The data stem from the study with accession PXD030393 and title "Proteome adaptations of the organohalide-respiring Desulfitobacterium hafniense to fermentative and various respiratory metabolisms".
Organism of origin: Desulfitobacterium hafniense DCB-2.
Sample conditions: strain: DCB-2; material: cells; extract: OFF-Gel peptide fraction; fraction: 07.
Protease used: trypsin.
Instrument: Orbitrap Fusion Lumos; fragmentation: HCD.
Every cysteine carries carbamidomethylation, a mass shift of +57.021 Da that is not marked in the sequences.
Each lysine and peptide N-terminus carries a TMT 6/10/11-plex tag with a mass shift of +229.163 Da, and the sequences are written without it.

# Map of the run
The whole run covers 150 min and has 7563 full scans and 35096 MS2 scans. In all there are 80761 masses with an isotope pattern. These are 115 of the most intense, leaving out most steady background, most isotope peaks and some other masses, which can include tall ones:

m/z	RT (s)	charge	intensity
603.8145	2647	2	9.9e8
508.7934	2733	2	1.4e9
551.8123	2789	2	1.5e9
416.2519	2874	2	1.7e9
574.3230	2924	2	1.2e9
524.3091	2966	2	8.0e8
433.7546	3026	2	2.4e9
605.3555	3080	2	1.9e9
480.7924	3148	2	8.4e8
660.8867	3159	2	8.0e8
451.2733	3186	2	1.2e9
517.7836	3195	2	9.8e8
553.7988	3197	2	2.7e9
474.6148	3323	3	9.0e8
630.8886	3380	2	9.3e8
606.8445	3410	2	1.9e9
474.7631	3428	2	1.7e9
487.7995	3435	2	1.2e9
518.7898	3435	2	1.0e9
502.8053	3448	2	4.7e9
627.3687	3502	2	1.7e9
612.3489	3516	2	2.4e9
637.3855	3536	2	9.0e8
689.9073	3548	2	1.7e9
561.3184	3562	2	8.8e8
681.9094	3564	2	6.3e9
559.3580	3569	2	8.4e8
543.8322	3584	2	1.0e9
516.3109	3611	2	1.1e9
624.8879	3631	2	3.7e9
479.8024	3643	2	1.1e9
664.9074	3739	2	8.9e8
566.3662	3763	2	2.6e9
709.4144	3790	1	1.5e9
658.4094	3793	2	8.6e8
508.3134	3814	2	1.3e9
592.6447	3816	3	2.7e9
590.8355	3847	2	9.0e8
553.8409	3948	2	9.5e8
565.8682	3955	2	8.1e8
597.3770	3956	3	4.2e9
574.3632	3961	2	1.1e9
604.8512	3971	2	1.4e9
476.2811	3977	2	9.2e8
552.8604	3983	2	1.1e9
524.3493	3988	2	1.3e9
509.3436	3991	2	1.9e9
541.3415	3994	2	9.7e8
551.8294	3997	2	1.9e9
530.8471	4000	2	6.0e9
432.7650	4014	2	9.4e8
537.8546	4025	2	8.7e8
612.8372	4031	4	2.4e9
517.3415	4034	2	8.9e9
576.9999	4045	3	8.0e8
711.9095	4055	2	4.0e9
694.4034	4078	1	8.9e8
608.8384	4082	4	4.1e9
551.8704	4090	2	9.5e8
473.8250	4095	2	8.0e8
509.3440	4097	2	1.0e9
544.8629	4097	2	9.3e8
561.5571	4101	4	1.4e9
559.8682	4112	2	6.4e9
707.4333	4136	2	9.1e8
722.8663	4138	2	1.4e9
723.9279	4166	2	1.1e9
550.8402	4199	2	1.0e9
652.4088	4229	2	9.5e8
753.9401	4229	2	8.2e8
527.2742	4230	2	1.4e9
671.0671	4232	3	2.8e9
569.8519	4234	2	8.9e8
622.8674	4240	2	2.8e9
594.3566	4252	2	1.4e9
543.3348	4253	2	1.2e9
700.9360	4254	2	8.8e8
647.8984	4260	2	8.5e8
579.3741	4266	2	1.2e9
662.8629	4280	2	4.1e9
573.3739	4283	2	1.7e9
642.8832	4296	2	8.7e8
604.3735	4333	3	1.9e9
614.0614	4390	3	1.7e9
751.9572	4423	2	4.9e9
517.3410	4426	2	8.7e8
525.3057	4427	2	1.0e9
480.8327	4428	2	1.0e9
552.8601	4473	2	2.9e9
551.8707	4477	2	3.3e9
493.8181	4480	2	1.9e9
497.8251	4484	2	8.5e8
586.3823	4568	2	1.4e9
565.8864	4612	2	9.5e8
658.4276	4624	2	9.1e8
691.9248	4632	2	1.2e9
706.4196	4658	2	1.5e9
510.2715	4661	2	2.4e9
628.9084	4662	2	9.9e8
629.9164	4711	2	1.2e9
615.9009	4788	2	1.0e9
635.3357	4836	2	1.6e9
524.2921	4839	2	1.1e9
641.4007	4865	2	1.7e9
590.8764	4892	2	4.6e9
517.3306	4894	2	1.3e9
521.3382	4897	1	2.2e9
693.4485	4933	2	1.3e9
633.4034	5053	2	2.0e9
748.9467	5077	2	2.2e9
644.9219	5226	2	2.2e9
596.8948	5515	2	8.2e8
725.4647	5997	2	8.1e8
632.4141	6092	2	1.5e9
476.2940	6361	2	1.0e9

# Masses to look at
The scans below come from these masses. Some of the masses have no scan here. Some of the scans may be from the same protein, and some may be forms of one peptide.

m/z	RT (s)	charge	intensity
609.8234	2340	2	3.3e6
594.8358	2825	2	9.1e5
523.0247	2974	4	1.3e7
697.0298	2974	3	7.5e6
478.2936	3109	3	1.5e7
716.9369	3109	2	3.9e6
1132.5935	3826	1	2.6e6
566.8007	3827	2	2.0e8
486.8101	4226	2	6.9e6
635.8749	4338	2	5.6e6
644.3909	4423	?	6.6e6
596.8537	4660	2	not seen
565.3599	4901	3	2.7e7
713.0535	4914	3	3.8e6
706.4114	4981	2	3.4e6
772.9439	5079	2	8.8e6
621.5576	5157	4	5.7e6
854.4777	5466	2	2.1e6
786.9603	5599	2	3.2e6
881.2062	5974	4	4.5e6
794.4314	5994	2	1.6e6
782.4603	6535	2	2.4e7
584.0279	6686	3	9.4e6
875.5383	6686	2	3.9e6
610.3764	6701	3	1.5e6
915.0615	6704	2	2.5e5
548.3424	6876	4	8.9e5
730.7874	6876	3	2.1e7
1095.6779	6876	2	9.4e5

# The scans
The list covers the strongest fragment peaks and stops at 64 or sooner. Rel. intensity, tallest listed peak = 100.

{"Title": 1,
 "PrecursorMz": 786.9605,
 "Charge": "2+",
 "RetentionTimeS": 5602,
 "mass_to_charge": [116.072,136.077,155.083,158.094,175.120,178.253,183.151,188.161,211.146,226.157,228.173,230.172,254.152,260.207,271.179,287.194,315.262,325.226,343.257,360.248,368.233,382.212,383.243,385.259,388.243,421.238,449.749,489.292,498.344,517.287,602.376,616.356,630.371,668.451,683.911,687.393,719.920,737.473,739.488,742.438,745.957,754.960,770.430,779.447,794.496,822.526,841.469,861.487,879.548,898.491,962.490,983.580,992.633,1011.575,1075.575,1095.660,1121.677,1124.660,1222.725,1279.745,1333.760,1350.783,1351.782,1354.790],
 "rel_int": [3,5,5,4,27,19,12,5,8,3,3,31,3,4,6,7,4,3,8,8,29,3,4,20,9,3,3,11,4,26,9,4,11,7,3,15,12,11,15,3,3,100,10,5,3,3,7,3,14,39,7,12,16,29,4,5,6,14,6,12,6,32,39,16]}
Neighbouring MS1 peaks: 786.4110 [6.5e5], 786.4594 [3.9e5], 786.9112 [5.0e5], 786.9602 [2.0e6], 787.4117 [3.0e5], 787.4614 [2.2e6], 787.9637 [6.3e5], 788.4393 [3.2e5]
Candidate: GTELGM[Oxidation]AGLIPLR - 99%
Peak identities:
158.09 → y1-NH3
175.12 → y1
230.17 → cleaved tag
271.18 → y2-NH3
287.19 → b1
360.25 → a2
368.23 → y3-NH3
385.26 → y3
388.24 → b2
489.29 → a3
498.34 → y4
517.29 → b3
602.38 → a4
630.37 → b4
668.45 → y6
687.39 → b5
739.49 → y7
754.96 → precursor-CH4SO 2+
770.43 → b6-CH4SO
822.53 → y8-CH4SO
841.47 → b7-CH4SO
879.55 → y9-CH4SO
898.49 → b8-CH4SO
962.49 → b8
992.63 → y10-CH4SO
1011.58 → b9-CH4SO
1075.58 → b9
1121.68 → y11-CH4SO
1124.66 → b10-CH4SO
1222.73 → y12-CH4SO

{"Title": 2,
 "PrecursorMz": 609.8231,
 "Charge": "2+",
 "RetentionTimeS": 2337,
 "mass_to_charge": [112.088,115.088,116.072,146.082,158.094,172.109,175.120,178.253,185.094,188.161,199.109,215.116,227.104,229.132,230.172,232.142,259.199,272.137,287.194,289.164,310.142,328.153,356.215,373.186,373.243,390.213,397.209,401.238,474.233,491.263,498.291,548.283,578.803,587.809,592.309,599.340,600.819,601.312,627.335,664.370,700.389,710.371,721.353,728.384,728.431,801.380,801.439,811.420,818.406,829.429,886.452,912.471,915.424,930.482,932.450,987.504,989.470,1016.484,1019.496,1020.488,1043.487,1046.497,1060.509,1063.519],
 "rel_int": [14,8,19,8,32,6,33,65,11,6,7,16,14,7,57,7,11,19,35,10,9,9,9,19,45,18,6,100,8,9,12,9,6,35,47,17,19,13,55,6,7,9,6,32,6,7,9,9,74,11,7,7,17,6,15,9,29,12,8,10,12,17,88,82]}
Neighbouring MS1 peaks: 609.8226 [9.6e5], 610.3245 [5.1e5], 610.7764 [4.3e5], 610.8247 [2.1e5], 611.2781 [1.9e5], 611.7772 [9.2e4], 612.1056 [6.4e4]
Candidate: GNPETTTGGR - 99%
Peak identities:
112.09 → immonium R-NH3
158.09 → y1-NH3
175.12 → y1
199.11 → internal PE-CO
215.12 → y2-NH3
227.10 → internal PE
230.17 → cleaved tag
232.14 → y2
259.20 → a1
272.14 → y3-NH3
287.19 → b1
289.16 → y3
310.14 → internal PET-H2O
328.15 → internal PET
373.19 → y4-NH3
373.24 → a2
390.21 → y4
401.24 → b2
474.23 → y5-NH3
491.26 → y5
498.29 → b3
592.31 → y6
599.34 → a4
600.82 → precursor-H2O 2+
601.31 → precursor-NH3 2+
627.34 → b4
700.39 → a5
710.37 → b5-H2O
721.35 → y7
728.38 → b5
801.38 → y8-NH3
801.44 → a6
811.42 → b6-H2O
818.41 → y8
829.43 → b6
912.47 → b7-H2O
915.42 → y9-NH3
930.48 → b7
932.45 → y9
987.50 → b8

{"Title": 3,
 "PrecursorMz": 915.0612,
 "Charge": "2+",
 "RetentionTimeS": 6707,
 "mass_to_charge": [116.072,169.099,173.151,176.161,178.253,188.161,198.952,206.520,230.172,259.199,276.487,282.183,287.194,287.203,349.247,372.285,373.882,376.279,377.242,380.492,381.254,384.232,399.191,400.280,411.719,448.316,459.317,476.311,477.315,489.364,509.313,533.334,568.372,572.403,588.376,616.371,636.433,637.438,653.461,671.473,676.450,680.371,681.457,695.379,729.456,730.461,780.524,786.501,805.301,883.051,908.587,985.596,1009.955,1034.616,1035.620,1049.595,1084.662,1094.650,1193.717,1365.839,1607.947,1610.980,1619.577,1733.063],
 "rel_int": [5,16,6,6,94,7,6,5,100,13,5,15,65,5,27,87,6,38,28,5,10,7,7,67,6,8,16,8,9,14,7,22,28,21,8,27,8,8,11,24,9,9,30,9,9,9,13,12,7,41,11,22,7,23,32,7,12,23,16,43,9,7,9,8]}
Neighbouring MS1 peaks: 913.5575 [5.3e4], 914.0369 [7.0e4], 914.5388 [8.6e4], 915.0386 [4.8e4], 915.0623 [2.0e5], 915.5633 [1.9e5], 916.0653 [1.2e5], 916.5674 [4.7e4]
Candidate: GIPAIVGAADVLM[Oxidation]K - 95%
Peak identities:
230.17 → cleaved tag
259.20 → a1
282.18 → internal IPA
287.19 → b1
372.29 → a2
376.28 → y1
381.25 → internal PAIV
400.28 → b2
459.32 → y2-CH4SO
509.31 → internal PAIVGA
568.37 → b4
572.40 → y3-CH4SO
653.46 → a5
671.47 → y4-CH4SO
681.46 → b5
780.52 → b6
786.50 → y5-CH4SO
908.59 → b8
985.60 → y8-CH4SO
1049.60 → y8
1084.66 → y9-CH4SO
1094.65 → b10
1193.72 → b11
1365.84 → y12-CH4SO

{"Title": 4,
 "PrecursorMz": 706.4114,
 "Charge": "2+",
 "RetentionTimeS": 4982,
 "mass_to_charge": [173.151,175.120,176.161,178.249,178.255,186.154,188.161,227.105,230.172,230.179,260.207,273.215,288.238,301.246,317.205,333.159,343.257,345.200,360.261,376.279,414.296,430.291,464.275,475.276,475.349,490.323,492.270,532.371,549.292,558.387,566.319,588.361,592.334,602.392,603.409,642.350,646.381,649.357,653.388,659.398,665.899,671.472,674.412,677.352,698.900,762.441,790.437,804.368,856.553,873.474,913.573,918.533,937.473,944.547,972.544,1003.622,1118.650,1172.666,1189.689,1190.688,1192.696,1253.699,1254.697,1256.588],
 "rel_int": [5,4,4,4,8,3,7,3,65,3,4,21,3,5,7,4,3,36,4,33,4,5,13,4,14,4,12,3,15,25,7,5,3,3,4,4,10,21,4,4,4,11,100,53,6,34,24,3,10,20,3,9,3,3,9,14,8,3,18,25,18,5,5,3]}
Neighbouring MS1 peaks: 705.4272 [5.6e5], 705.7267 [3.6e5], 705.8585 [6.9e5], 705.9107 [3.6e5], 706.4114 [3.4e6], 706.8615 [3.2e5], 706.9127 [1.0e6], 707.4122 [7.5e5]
Candidate: DFGQIM[Oxidation]VK - 99%
Peak identities:
230.17 → cleaved tag
317.21 → a1
333.16 → internal FGQ
345.20 → b1
376.28 → y1
464.28 → a2
475.35 → y2
492.27 → b2
549.29 → b3
558.39 → y3-CH4SO
649.36 → a4
671.47 → y4-CH4SO
674.41 → precursor-CH4SO 2+
677.35 → b4
762.44 → a5
790.44 → b5
856.55 → y6-CH4SO
873.47 → b6-CH4SO
937.47 → b6
972.54 → b7-CH4SO
1003.62 → y7-CH4SO

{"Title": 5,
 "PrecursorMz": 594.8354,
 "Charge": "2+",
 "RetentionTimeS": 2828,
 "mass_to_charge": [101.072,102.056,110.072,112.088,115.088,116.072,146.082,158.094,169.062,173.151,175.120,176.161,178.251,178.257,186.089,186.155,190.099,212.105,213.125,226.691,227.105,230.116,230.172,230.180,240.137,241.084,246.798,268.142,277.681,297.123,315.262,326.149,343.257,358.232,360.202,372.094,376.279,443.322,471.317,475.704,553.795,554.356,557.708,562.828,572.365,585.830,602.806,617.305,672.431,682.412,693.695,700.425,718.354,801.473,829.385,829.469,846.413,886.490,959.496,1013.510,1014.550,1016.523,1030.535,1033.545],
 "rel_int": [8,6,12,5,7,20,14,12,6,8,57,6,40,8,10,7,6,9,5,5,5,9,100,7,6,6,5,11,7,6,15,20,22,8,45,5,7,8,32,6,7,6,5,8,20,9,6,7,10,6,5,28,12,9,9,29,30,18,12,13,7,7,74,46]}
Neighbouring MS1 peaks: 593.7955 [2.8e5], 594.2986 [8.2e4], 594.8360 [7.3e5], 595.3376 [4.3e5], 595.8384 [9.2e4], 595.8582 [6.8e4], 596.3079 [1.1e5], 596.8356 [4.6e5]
Candidate: LQTQEGQR - 99%
Peak identities:
101.07 → immonium Q
102.06 → immonium E
112.09 → immonium R-NH3
158.09 → y1-NH3
175.12 → y1
230.17 → cleaved tag
315.26 → a1
343.26 → b1
360.20 → y3
443.32 → a2
471.32 → b2
554.36 → b3-H2O
572.37 → b3
585.83 → precursor-H2O 2+
617.31 → y5
672.43 → a4
682.41 → b4-H2O
700.43 → b4
718.35 → y6
801.47 → a5
829.39 → y7-NH3
829.47 → b5
846.41 → y7
886.49 → b6
1014.55 → b7

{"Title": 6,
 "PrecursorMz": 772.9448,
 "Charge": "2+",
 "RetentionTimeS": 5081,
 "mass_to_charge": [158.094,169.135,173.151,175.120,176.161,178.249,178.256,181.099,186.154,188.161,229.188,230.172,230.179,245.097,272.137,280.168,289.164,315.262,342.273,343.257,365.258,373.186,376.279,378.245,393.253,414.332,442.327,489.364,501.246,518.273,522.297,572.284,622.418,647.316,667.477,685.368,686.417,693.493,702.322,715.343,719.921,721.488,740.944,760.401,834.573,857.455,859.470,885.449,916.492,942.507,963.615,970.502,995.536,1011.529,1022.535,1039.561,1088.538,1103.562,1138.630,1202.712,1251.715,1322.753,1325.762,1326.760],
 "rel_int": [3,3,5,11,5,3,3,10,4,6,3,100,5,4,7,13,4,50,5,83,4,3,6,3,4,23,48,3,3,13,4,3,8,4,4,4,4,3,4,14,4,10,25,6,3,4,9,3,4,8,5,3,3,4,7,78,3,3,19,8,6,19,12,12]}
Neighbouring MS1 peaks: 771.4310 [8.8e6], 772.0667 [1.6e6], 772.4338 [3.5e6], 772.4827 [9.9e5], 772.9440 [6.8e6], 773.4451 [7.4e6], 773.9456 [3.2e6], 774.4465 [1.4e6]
Candidate: LVPM[Oxidation]VIEQTNR - 95%
Peak identities:
158.09 → y1-NH3
175.12 → y1
230.17 → cleaved tag
272.14 → y2-NH3
289.16 → y2
315.26 → a1
343.26 → b1
373.19 → y3-NH3
414.33 → a2
442.33 → b2
501.25 → y4-NH3
518.27 → y4
622.42 → b4-CH4SO
647.32 → y5
686.42 → b4
721.49 → b5-CH4SO
740.94 → precursor-CH4SO 2+
760.40 → y6
834.57 → b6-CH4SO
859.47 → y7
942.51 → y8-CH4SO
963.62 → b7-CH4SO
1039.56 → y9-CH4SO
1103.56 → y9
1138.63 → y10-CH4SO

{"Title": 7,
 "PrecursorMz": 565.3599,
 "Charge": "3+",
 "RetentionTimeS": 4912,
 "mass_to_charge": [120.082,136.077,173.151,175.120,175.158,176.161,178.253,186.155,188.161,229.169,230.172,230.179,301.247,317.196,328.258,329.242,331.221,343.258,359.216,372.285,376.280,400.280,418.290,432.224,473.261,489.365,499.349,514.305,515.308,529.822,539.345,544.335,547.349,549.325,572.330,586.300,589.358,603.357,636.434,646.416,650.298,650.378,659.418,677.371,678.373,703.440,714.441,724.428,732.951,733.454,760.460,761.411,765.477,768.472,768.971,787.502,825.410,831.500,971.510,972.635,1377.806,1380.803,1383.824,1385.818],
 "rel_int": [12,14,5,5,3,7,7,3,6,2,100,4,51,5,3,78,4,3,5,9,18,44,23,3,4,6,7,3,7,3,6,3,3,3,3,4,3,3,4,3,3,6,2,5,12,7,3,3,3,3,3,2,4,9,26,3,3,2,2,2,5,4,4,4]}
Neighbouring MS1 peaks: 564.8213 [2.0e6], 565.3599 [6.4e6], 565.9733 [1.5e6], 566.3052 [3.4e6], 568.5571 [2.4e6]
Candidate: ENVKEFLK - 90%
Peak identities:
120.08 → immonium F
230.17 → cleaved tag
331.22 → a1
359.22 → b1
376.28 → y1
473.26 → b2
489.37 → y2
529.82 → b5 2+
544.34 → a3
572.33 → b3
603.36 → b6 2+
636.43 → y3
765.48 → y4
Likely interfering peptide: EVGYM[Oxidation]FGQYK/3 at m/z 565.97, with b3 515.31, y2 539.35, b4 678.37, y4 724.43, b5 825.41

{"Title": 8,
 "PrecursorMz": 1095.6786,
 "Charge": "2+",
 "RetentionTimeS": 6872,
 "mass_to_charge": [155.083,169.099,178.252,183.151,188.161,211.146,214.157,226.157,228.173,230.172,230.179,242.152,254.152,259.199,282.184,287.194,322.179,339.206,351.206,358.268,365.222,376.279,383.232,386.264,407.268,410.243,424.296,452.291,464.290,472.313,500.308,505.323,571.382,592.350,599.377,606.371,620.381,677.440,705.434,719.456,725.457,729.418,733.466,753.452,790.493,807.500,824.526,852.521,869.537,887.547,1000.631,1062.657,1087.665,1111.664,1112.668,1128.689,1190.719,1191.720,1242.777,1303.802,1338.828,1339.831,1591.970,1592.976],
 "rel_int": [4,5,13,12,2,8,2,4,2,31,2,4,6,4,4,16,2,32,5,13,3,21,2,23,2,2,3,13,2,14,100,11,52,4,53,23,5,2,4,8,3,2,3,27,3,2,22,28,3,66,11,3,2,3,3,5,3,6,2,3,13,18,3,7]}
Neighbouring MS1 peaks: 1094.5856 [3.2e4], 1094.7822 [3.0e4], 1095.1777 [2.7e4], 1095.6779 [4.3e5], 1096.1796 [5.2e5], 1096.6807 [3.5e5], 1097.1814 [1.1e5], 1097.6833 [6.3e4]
Candidate: GVNVPGVPIQLPAITEK - 99%
Peak identities:
155.08 → internal PG
169.10 → internal PA
183.15 → internal PI-CO
211.15 → internal PI
214.16 → internal IQ-CO
230.17 → cleaved tag
242.15 → internal IQ
254.15 → internal VPG
259.20 → a1
282.18 → internal LPA
287.19 → b1
339.21 → internal PIQ
351.21 → internal PGVP
358.27 → a2
376.28 → y1
383.23 → internal PAIT
386.26 → b2
410.24 → internal VNVP
452.29 → internal PIQL
464.29 → internal PGVPI
472.31 → a3
500.31 → b3
505.32 → y2
571.38 → a4
592.35 → internal PGVPIQ
599.38 → b4
606.37 → y3
620.38 → internal PIQLPA
719.46 → y4
725.46 → a6
753.45 → b6
790.49 → y5
824.53 → a7
852.52 → b7
869.54 → y6-H2O
887.55 → y6
1000.63 → y7
1062.66 → b9
1111.66 → y8-NH3
1112.67 → y8-NH3 iso1
1128.69 → y8
1190.72 → b10
1303.80 → b11
1338.83 → y10
1339.83 → y10 iso1
1591.97 → y13

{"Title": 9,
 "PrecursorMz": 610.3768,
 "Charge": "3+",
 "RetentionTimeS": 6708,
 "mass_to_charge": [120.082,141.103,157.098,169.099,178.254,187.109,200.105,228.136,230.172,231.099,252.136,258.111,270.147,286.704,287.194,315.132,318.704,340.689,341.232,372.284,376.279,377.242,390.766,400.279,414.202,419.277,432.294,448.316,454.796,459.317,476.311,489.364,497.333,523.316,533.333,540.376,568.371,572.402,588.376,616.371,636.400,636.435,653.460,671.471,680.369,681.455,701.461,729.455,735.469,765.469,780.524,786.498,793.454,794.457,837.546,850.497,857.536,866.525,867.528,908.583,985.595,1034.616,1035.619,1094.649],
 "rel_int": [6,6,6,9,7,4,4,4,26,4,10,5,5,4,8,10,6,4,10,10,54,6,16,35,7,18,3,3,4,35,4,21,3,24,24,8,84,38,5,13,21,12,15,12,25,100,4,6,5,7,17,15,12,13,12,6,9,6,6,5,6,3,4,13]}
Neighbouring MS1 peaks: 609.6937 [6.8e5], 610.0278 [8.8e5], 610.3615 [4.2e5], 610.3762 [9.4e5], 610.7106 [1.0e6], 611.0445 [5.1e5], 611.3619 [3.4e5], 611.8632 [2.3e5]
Same neutral mass as scan 3, at another charge and at about the same time. Shared peaks include that scan's b1, b2, b4, b5, b6, b8, b10 and y1.
Candidate: GIPAIVGAADVLM[Oxidation]K - 99%
Peak identities:
141.10 → internal PA-CO
157.10 → internal VG
169.10 → internal PA
200.11 → internal GAA
228.14 → internal VGA
230.17 → cleaved tag
258.11 → internal AAD
286.70 → y3-CH4SO 2+
287.19 → b1
315.13 → internal GAAD
318.70 → y3 2+
372.28 → a2
376.28 → y1
400.28 → b2
459.32 → y2-CH4SO
497.33 → b3
523.32 → y2
540.38 → a4
568.37 → b4
572.40 → y3-CH4SO
636.40 → y3
653.46 → a5
671.47 → y4-CH4SO
681.46 → b5
735.47 → y4
780.52 → b6
786.50 → y5-CH4SO
837.55 → b7
850.50 → y5
857.54 → y6-CH4SO
908.58 → b8
985.60 → y8-CH4SO
1094.65 → b10

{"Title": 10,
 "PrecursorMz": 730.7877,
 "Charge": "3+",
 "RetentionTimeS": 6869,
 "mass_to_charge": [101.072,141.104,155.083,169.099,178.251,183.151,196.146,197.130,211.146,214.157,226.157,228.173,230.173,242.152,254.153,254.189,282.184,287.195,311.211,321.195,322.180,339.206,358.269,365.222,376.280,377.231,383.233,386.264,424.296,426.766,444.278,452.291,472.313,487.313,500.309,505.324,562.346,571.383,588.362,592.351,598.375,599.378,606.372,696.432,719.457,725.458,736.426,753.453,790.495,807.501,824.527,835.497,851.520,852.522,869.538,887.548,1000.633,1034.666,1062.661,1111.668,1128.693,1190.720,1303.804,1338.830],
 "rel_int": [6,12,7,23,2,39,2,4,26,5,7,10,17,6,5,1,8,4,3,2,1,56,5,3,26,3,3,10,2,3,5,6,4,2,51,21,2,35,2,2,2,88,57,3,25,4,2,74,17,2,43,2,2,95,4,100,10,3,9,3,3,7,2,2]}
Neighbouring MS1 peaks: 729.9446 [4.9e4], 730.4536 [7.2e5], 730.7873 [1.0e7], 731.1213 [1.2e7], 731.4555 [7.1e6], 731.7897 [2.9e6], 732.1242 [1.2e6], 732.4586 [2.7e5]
The same neutral mass as scan 8, in a different charge state and at about the same time. Shared peaks include that scan's y2, y3, y4, y5, y6, y7, y8 and y10.
Candidate: GVNVPGVPIQLPAITEK - 99%
Peak identities:
101.07 → immonium Q
141.10 → internal PA-CO
155.08 → internal PG
169.10 → internal PA
183.15 → internal PI-CO
197.13 → internal VP
211.15 → internal PI
214.16 → internal IQ-CO
230.17 → cleaved tag
242.15 → internal IQ
254.15 → internal VPG
282.18 → internal LPA
287.20 → b1
339.21 → internal PIQ
358.27 → a2
376.28 → y1
383.23 → internal PAIT
386.26 → b2
444.28 → y6 2+
452.29 → internal PIQL
472.31 → a3
487.31 → y2-H2O
500.31 → b3
505.32 → y2
571.38 → a4
588.36 → y3-H2O
592.35 → internal PGVPIQ
599.38 → b4
606.37 → y3
696.43 → b5
719.46 → y4
725.46 → a6
736.43 → b6-NH3
753.45 → b6
790.50 → y5
824.53 → a7
835.50 → b7-NH3
852.52 → b7
869.54 → y6-H2O
887.55 → y6
1000.63 → y7
1034.67 → a9
1062.66 → b9
1111.67 → y8-NH3
1128.69 → y8
1190.72 → b10
1303.80 → b11
1338.83 → y10

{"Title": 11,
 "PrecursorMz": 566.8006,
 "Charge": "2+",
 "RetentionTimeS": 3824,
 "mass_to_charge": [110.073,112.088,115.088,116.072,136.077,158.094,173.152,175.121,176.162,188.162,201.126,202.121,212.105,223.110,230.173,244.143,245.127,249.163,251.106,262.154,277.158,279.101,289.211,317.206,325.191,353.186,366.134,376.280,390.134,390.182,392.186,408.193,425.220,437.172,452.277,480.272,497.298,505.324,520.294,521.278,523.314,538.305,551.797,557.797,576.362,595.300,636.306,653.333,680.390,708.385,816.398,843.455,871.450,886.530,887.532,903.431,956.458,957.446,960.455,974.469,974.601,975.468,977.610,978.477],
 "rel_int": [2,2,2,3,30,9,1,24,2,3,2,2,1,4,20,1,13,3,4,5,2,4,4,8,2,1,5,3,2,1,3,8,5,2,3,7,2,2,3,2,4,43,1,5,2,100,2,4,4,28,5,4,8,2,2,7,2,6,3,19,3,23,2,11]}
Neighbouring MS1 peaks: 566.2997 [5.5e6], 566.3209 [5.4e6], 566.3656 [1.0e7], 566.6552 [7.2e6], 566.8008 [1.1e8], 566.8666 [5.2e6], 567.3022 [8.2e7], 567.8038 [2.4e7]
Candidate: SYDIYSR - 99%
Peak identities:
112.09 → immonium R-NH3
136.08 → immonium Y
158.09 → y1-NH3
175.12 → y1
223.11 → internal YS-CO
230.17 → cleaved tag
244.14 → y2-H2O
245.13 → y2-NH3
249.16 → internal IY-CO
251.11 → internal YS
262.15 → y2
277.16 → internal IY
279.10 → internal YD
289.21 → a1
317.21 → b1
392.19 → internal YDI
408.19 → y3-NH3
425.22 → y3
452.28 → a2
480.27 → b2
520.29 → y4-H2O
521.28 → y4-NH3
538.31 → y4
557.80 → precursor-H2O 2+
595.30 → b3
636.31 → y5-NH3
653.33 → y5
680.39 → a4
708.39 → b4
816.40 → y6
843.46 → a5
871.45 → b5

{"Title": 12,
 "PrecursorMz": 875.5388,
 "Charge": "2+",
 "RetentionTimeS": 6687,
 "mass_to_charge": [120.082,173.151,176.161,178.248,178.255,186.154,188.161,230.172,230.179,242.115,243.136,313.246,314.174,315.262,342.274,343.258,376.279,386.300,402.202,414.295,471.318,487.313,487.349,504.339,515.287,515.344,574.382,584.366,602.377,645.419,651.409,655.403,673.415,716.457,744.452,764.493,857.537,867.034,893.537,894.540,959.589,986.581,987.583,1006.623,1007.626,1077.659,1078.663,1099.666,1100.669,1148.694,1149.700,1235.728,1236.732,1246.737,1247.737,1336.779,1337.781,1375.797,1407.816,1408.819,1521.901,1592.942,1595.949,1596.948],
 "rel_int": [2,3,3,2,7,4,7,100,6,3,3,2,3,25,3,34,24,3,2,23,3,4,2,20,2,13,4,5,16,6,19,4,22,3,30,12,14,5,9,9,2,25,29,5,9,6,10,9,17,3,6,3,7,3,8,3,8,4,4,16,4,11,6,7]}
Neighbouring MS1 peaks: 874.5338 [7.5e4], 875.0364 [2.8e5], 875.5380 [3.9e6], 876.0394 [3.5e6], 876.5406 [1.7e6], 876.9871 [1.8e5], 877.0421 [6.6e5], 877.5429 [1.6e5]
Candidate: IATSAALELFQK - 99%
Peak identities:
120.08 → immonium F
230.17 → cleaved tag
243.14 → internal LE
314.17 → internal ALE
315.26 → a1
343.26 → b1
376.28 → y1
386.30 → a2
414.30 → b2
487.31 → y2-NH3
487.35 → a3
504.34 → y2
515.34 → b3
574.38 → a4
584.37 → b4-H2O
602.38 → b4
645.42 → a5
651.41 → y3
655.40 → b5-H2O
673.42 → b5
716.46 → a6
744.45 → b6
764.49 → y4
857.54 → b7
893.54 → y5
894.54 → y5 iso1
986.58 → b8
987.58 → b8 iso1
1006.62 → y6
1077.66 → y7
1099.67 → b9
1148.69 → y8
1235.73 → y9
1246.74 → b10
1336.78 → y10
1407.82 → y11

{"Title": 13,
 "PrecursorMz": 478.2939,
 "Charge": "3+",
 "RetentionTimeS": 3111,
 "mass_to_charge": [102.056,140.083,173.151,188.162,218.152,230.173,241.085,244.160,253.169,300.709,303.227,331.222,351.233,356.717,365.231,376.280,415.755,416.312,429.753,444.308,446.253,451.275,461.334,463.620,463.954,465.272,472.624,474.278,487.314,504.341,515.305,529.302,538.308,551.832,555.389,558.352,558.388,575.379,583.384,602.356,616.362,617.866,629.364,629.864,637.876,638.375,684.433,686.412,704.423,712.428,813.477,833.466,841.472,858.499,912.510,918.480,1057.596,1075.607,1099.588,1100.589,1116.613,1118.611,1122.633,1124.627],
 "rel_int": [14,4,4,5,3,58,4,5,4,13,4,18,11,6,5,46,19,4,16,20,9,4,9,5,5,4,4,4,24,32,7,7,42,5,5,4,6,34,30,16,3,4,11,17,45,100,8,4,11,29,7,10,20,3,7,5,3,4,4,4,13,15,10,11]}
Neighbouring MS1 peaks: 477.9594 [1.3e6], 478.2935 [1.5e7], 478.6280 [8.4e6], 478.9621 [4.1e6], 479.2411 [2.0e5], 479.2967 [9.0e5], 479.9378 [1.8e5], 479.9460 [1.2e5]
Candidate: TLREEAQK - 99%
Peak identities:
102.06 → immonium E
230.17 → cleaved tag
244.16 → y2-NH3 2+
300.71 → b3 2+
303.23 → a1
331.22 → b1
356.72 → b4-NH3 2+
365.23 → b4 2+
376.28 → y1
416.31 → a2
429.75 → b5 2+
444.31 → b2
465.27 → b6 2+
472.62 → precursor-NH3 3+
487.31 → y2-NH3
504.34 → y2
529.30 → b7 2+
551.83 → y7 2+
558.35 → y3-NH3
575.38 → y3
583.38 → b3-NH3
686.41 → y4-H2O
704.42 → y4
712.43 → b4-NH3
833.47 → y5
841.47 → b5-NH3
858.50 → b5
912.51 → b6-NH3
1057.60 → b7

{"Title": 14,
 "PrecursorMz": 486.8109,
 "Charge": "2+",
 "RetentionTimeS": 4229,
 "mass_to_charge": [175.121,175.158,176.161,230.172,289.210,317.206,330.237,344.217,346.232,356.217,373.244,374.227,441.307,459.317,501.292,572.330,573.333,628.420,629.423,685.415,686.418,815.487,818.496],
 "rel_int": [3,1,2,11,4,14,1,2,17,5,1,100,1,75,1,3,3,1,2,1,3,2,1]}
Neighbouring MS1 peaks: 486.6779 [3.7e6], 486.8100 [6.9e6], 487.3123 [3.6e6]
Candidate: DGVALIR - 99%
Peak identities:
175.12 → y1
230.17 → cleaved tag
317.21 → a1
374.23 → a2
501.29 → b3
572.33 → b4
628.42 → y6
685.42 → b5

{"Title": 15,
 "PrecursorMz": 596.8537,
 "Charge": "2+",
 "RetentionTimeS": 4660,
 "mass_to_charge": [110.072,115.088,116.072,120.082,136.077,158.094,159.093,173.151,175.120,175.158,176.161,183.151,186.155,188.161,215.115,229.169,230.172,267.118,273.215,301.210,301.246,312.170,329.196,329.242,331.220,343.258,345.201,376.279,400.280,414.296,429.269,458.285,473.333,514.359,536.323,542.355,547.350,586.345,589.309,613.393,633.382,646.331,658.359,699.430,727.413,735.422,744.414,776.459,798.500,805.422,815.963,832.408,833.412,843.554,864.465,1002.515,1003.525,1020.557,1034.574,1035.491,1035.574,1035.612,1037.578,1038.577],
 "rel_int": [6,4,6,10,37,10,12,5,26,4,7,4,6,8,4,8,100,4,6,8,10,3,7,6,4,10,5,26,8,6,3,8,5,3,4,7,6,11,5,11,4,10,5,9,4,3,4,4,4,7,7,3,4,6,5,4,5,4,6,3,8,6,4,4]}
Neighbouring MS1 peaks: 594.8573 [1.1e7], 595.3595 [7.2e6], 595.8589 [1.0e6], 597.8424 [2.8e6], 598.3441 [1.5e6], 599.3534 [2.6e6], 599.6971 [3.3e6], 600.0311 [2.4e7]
Candidate: VEQLVYGR - 75%
Peak identities:
136.08 → immonium Y
158.09 → y1-NH3
175.12 → y1
215.12 → y2-NH3
230.17 → cleaved tag
301.25 → a1
329.24 → b1
458.29 → b2
586.35 → b3
699.43 → b4
735.42 → y6
798.50 → b5
864.47 → y7

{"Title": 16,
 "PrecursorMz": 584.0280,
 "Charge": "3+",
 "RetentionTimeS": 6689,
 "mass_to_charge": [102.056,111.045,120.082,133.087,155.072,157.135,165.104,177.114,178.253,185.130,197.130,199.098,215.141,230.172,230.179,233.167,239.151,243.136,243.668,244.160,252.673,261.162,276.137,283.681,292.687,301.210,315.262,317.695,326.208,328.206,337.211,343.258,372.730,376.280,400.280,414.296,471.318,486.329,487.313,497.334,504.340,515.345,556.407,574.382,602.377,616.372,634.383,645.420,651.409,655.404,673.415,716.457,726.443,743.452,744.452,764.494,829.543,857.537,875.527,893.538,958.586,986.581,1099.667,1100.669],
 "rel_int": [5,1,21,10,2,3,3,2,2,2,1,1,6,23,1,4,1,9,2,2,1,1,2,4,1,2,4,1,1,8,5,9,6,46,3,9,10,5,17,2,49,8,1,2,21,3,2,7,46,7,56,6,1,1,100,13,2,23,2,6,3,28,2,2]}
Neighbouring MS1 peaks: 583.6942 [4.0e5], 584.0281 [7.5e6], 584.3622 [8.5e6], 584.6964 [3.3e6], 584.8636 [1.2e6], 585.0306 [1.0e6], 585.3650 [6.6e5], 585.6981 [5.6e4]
The same neutral mass as scan 12, at another charge and at about the same time. Recurring here: scan 12's b7, b8, b9, y1, y2, y3, y4 and y5.
Candidate: IATSAALELFQK - 99%
Peak identities:
102.06 → immonium E
120.08 → immonium F
157.14 → internal AL-CO
185.13 → internal AL
215.14 → internal LE-CO
230.17 → cleaved tag
233.17 → internal LF-CO
243.14 → internal LE
244.16 → y2-NH3 2+
252.67 → y2 2+
261.16 → internal LF
276.14 → internal FQ
315.26 → a1
317.70 → y3-NH3 2+
326.21 → y3 2+
343.26 → b1
376.28 → y1
414.30 → b2
486.33 → y2-H2O
487.31 → y2-NH3
497.33 → b3-H2O
504.34 → y2
515.35 → b3
574.38 → a4
602.38 → b4
634.38 → y3-NH3
645.42 → a5
651.41 → y3
655.40 → b5-H2O
673.42 → b5
716.46 → a6
726.44 → b6-H2O
744.45 → b6
764.49 → y4
829.54 → a7
857.54 → b7
875.53 → y5-H2O
893.54 → y5
958.59 → a8
986.58 → b8
1099.67 → b9
1100.67 → b9 iso1

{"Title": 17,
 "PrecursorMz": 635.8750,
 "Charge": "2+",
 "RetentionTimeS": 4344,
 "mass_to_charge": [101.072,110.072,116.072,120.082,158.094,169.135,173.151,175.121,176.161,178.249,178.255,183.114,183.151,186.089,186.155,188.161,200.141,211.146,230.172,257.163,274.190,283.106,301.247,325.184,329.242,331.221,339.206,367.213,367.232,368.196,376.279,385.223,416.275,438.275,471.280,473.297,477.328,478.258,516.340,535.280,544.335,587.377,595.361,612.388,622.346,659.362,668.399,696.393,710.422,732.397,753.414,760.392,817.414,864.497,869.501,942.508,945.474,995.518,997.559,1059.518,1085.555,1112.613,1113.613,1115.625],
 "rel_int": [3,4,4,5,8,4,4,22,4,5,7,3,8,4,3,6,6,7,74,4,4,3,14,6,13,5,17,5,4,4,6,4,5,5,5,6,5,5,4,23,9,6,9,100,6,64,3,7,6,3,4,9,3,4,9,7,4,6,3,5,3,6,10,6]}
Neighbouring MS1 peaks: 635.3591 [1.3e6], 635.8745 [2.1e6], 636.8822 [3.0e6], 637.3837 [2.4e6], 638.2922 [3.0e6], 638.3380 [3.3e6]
Candidate: VSGADPLQVR - 99%
Peak identities:
101.07 → immonium Q
158.09 → y1-NH3
175.12 → y1
183.15 → internal PL-CO
211.15 → internal PL
230.17 → cleaved tag
257.16 → y2-NH3
274.19 → y2
301.25 → a1
329.24 → b1
339.21 → internal PLQ
385.22 → y3-NH3
416.28 → b2
438.28 → internal PLQV
473.30 → b3
516.34 → a4
544.34 → b4
595.36 → y5-NH3
612.39 → y5
659.36 → b5
869.50 → b7
942.51 → y9
997.56 → b8

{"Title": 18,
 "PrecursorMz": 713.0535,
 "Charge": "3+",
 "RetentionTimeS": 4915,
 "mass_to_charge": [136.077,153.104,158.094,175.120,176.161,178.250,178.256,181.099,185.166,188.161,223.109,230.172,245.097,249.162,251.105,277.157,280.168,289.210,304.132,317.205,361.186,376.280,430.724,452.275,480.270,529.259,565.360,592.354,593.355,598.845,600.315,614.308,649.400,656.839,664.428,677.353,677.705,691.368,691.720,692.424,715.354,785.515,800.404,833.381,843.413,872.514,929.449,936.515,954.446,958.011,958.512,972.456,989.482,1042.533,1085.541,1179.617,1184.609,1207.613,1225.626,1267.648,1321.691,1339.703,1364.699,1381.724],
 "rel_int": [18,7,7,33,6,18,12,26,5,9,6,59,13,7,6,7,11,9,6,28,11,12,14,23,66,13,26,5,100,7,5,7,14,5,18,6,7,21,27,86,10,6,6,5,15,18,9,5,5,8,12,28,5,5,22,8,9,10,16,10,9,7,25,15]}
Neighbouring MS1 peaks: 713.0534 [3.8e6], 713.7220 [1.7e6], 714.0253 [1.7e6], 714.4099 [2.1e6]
Candidate: SYLVPM[Oxidation]VIEQTNRGER - 99%
Peak identities:
136.08 → immonium Y
158.09 → y1-NH3
175.12 → y1
181.10 → y3 2+
230.17 → cleaved tag
245.10 → internal PM[Oxidation]
249.16 → internal YL-CO
277.16 → internal YL
289.21 → a1
317.21 → b1
361.19 → y3
430.72 → y7 2+
452.28 → a2
480.27 → b2
565.36 → a3
593.36 → b3
614.31 → y5-NH3
664.43 → a4
691.72 → precursor-CH4SO 3+
692.42 → b4
715.35 → y6-NH3
843.41 → y7-NH3
872.51 → b6-CH4SO
936.52 → b6
972.46 → y8-NH3
989.48 → y8
1085.54 → y9-NH3
1184.61 → y10-NH3
1381.72 → y12-CH4SO

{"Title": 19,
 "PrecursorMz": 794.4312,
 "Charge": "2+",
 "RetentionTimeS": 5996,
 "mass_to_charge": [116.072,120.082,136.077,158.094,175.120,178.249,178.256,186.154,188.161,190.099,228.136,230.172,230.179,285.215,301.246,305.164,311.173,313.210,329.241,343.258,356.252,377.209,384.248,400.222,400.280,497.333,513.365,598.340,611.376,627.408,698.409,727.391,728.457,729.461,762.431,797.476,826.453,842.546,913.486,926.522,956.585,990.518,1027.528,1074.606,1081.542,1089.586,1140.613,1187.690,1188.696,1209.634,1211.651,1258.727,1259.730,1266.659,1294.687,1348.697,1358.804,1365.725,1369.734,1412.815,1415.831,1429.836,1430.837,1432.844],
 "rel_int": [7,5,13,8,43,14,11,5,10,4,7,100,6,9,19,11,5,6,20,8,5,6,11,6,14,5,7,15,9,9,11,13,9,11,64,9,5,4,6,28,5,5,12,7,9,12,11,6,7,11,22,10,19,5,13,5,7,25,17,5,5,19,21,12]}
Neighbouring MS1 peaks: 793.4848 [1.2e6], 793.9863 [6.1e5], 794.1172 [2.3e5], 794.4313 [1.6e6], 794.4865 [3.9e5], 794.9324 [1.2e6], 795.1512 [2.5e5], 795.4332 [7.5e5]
Candidate: M[Oxidation]ALNSVEYIFR - 99%
Peak identities:
120.08 → immonium F
136.08 → immonium Y
158.09 → y1-NH3
175.12 → y1
230.17 → cleaved tag
305.16 → y2-NH3
377.21 → b1
384.25 → b2-CH4SO
497.33 → b3-CH4SO
598.34 → y4
611.38 → b4-CH4SO
698.41 → b5-CH4SO
762.43 → precursor-CH4SO 2+
797.48 → b6-CH4SO
826.45 → y6
913.49 → y7
926.52 → b7-CH4SO
990.52 → b7
1027.53 → y8
1089.59 → b8-CH4SO
1140.61 → y9
1211.65 → y10
1266.66 → b9

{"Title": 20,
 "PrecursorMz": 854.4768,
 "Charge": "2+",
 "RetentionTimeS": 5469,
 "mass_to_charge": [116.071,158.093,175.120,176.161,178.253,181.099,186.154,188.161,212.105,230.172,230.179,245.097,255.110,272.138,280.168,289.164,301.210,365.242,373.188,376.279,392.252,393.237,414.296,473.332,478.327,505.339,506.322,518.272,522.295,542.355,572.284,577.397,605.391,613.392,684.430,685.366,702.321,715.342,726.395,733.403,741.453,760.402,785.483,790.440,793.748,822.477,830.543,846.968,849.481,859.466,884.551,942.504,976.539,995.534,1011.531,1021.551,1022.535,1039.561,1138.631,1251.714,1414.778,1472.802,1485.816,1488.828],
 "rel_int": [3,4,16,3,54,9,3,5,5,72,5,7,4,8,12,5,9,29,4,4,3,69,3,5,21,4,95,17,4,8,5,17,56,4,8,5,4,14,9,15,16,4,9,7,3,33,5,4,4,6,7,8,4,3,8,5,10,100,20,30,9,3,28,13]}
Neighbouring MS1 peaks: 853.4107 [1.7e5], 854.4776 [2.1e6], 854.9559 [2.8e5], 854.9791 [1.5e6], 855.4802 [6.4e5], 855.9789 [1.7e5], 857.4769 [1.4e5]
Compared with scan 6, this peptide measures about 163.06 Da heavier. Shared peaks include scan 6's y1, y2, y4, y6 and y7. Moved by the same mass: scan 6's b1 to 506.32 (b2 here), b2 to 605.39 (b3 here), b4 to 849.48 (b5 here).
Candidate: YLVPM[Oxidation]VIEQTNR - 95%; else YLVP[Oxidation]MVIEQTNR - 5%
Same sequence; the site is what is uncertain.
Peak identities (first sequence):
158.09 → y1-NH3
175.12 → y1
230.17 → cleaved tag
272.14 → y2-NH3
289.16 → y2
365.24 → a1
373.19 → y3-NH3
393.24 → b1
478.33 → a2
506.32 → b2
518.27 → y4
577.40 → a3
605.39 → b3
684.43 → b4-H2O
760.40 → y6
785.48 → b5-CH4SO
822.48 → precursor-CH4SO 2+
849.48 → b5
859.47 → y7
884.55 → b6-CH4SO
942.50 → y8-CH4SO
1039.56 → y9-CH4SO
1138.63 → y10-CH4SO
1251.71 → y11-CH4SO

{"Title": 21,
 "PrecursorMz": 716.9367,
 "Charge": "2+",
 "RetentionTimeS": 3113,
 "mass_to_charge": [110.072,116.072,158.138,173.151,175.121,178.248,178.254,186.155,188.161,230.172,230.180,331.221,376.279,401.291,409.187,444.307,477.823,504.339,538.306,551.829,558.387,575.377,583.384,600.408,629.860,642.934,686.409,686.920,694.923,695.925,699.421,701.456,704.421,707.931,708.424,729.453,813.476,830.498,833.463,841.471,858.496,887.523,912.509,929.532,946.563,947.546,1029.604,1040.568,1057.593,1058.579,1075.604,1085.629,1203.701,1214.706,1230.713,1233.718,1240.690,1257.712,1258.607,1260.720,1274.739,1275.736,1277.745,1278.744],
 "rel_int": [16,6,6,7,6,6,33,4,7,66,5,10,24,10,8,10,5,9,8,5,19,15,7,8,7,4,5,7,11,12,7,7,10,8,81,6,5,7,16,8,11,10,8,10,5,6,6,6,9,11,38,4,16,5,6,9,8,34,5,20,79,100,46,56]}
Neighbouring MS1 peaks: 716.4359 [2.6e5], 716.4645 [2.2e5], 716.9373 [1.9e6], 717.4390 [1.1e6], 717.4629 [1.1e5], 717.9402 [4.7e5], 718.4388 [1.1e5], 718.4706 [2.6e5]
The same neutral mass as scan 13, at another charge and at about the same time. The peaks in common include that scan's b5, b7, y1, y2, y3, y4, y5 and y7 2+.
Candidate: TLREEAQK - 99%
Peak identities:
230.17 → cleaved tag
331.22 → b1
376.28 → y1
444.31 → b2
504.34 → y2
551.83 → y7 2+
575.38 → y3
583.38 → b3-NH3
600.41 → b3
686.41 → y4-H2O
701.46 → a4
704.42 → y4
707.93 → precursor-H2O 2+
708.42 → precursor-NH3 2+
729.45 → b4
830.50 → a5
833.46 → y5
841.47 → b5-NH3
858.50 → b5
912.51 → b6-NH3
929.53 → b6
1029.60 → a7
1040.57 → b7-NH3
1057.59 → b7
1085.63 → y7-NH3

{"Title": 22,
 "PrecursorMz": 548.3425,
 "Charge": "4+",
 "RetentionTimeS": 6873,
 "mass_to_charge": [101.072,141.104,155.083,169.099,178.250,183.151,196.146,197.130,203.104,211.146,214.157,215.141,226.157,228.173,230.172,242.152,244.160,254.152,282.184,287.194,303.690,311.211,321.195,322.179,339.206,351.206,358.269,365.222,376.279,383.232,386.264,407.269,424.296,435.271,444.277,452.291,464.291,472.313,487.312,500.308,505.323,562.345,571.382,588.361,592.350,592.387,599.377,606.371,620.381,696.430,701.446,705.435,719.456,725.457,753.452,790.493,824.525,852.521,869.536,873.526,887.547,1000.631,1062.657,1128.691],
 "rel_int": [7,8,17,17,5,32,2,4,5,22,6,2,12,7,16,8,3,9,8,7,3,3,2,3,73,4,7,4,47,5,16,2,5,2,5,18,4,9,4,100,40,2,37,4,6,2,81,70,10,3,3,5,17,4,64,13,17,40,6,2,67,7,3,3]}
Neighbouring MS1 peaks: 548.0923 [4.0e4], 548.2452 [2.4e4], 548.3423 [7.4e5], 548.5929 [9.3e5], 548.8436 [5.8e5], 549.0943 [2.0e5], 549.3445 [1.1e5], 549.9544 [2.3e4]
The same neutral mass as scan 10, in a different charge state and at about the same time. Recurring here: that scan's y2, y3, y4, y5, y6, y6 2+, y7 and y8.
Candidate: GVNVPGVPIQLPAITEK - 99%
Peak identities:
101.07 → immonium Q
141.10 → internal PA-CO
155.08 → internal PG
169.10 → internal PA
183.15 → internal PI-CO
197.13 → internal VP
211.15 → internal PI
214.16 → internal IQ-CO
215.14 → internal IT
230.17 → cleaved tag
242.15 → internal IQ
244.16 → y2-H2O 2+
254.15 → internal VPG
282.18 → internal LPA
287.19 → b1
303.69 → y3 2+
339.21 → internal PIQ
351.21 → internal PGVP
358.27 → a2
376.28 → y1
383.23 → internal PAIT
386.26 → b2
435.27 → y6-H2O 2+
444.28 → y6 2+
452.29 → internal PIQL
464.29 → internal PGVPI
472.31 → a3
487.31 → y2-H2O
500.31 → b3
505.32 → y2
571.38 → a4
588.36 → y3-H2O
592.35 → internal PGVPIQ
599.38 → b4
606.37 → y3
620.38 → internal PIQLPA
696.43 → b5
701.45 → y4-H2O
719.46 → y4
725.46 → a6
753.45 → b6
790.49 → y5
824.53 → a7
852.52 → b7
869.54 → y6-H2O
887.55 → y6
1000.63 → y7
1062.66 → b9
1128.69 → y8

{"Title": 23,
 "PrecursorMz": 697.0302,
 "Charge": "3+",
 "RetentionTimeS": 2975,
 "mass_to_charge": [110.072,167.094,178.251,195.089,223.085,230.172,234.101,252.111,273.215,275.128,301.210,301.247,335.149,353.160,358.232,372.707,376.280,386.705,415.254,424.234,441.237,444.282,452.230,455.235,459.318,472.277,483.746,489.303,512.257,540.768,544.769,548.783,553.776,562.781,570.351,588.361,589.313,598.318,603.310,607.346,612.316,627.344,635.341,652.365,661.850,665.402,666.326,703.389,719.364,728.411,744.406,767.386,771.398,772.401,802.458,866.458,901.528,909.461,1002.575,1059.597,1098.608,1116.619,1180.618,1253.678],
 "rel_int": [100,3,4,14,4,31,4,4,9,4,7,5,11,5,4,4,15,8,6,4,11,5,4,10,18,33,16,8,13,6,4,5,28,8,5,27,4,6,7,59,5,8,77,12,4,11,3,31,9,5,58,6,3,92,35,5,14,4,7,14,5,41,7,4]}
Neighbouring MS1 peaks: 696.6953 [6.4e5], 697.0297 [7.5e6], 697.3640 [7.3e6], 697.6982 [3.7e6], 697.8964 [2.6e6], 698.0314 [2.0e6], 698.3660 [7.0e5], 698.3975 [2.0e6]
Candidate: AGGGYHHGGTVVDEM[Oxidation]K - 99%
Peak identities:
110.07 → immonium H
167.09 → internal HG-CO
195.09 → internal HG
230.17 → cleaved tag
252.11 → internal HGG
273.22 → a1
275.13 → internal HH
301.21 → b1
353.16 → internal HGGT
358.23 → b2
376.28 → y1
386.71 → b6 2+
415.25 → b3
444.28 → a4
455.24 → b7 2+
459.32 → y2-CH4SO
472.28 → b4
483.75 → b8 2+
512.26 → b9 2+
553.78 → b10-H2O 2+
562.78 → b10 2+
588.36 → y3-CH4SO
603.31 → b11-H2O 2+
607.35 → a5
612.32 → b11 2+
635.34 → b5
652.37 → y3
661.85 → b12 2+
703.39 → y4-CH4SO
719.36 → b13 2+
744.41 → a6
767.39 → y4
772.40 → b6
802.46 → y5-CH4SO
866.46 → y5
901.53 → y6-CH4SO
909.46 → b7
1002.58 → y7-CH4SO
1059.60 → y8-CH4SO
1116.62 → y9-CH4SO
1180.62 → y9
1253.68 → y10-CH4SO

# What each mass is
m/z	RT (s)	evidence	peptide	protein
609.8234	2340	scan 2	GNPETTTGGR	recA
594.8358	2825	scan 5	LQTQEGQR	Isochorismatase hydrolase (B8FRT9)
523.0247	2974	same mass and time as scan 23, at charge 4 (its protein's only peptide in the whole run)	AGGGYHHGGTVVDEM[Oxidation]K	Phage shock protein C, PspC (B8G175) (rests on one peptide)
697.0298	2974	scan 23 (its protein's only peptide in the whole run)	AGGGYHHGGTVVDEM[Oxidation]K	Phage shock protein C, PspC (B8G175) (rests on one peptide)
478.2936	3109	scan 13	TLREEAQK	Pyruvate kinase (B8FWG8)
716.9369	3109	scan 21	TLREEAQK	Pyruvate kinase (B8FWG8)
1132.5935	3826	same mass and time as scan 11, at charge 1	SYDIYSR	clpP2
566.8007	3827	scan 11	SYDIYSR	clpP2
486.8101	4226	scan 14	DGVALIR	Acriflavin resistance protein (B8G1J8)
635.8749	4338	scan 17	VSGADPLQVR	Acriflavin resistance protein (B8G1J8)
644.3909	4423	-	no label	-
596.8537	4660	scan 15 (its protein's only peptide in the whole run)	VEQLVYGR (uncertain)	Transcriptional regulator, GntR family (B8FV88), if the peptide is right (rests on one peptide)
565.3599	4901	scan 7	ENVKEFLK	recA
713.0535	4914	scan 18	SYLVPM[Oxidation]VIEQTNRGER	clpP2
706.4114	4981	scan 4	DFGQIM[Oxidation]VK	Acriflavin resistance protein (B8G1J8)
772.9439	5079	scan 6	LVPM[Oxidation]VIEQTNR	clpP2
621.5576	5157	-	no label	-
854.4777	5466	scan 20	YLVPM[Oxidation]VIEQTNR (site uncertain)	clpP2
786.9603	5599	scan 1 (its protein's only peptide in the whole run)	GTELGM[Oxidation]AGLIPLR	Ribosomal RNA small subunit methyltransferase E (B8FUN1) (rests on one peptide)
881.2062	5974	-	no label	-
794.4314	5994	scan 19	M[Oxidation]ALNSVEYIFR	Cell division protein FtsX (B8FYY4)
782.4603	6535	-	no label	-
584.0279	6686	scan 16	IATSAALELFQK	Pyruvate kinase (B8FWG8)
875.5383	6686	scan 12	IATSAALELFQK	Pyruvate kinase (B8FWG8)
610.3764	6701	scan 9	GIPAIVGAADVLM[Oxidation]K	Pyruvate kinase (B8FWG8)
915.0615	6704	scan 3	GIPAIVGAADVLM[Oxidation]K	Pyruvate kinase (B8FWG8)
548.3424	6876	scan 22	GVNVPGVPIQLPAITEK	Pyruvate kinase (B8FWG8)
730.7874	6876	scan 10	GVNVPGVPIQLPAITEK	Pyruvate kinase (B8FWG8)
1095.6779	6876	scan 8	GVNVPGVPIQLPAITEK	Pyruvate kinase (B8FWG8)

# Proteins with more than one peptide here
- Scans 2 and 7: 2 peptides of Protein RecA (recA, B8G068). These scans cover residues 205-214 and 304-311 of its 346 residues.
- Scans 3, 8, 9, 10, 12, 13, 16, 21 and 22: 4 peptides of Pyruvate kinase (Dhaf_2755, B8FWG8). These scans cover residues 49-56, 156-172, 487-498 and 540-553 of its 577 residues.
- Scans 4, 14 and 17: 3 peptides of Acriflavin resistance protein (Dhaf_3232, B8G1J8). These scans cover residues 612-619 and 668-684 of its 1029 residues.
- Scans 6, 11, 18 and 20: 4 peptides of ATP-dependent Clp protease proteolytic subunit 2 (clpP2, Q24S49). These scans cover residues 2-24 of its 202 residues.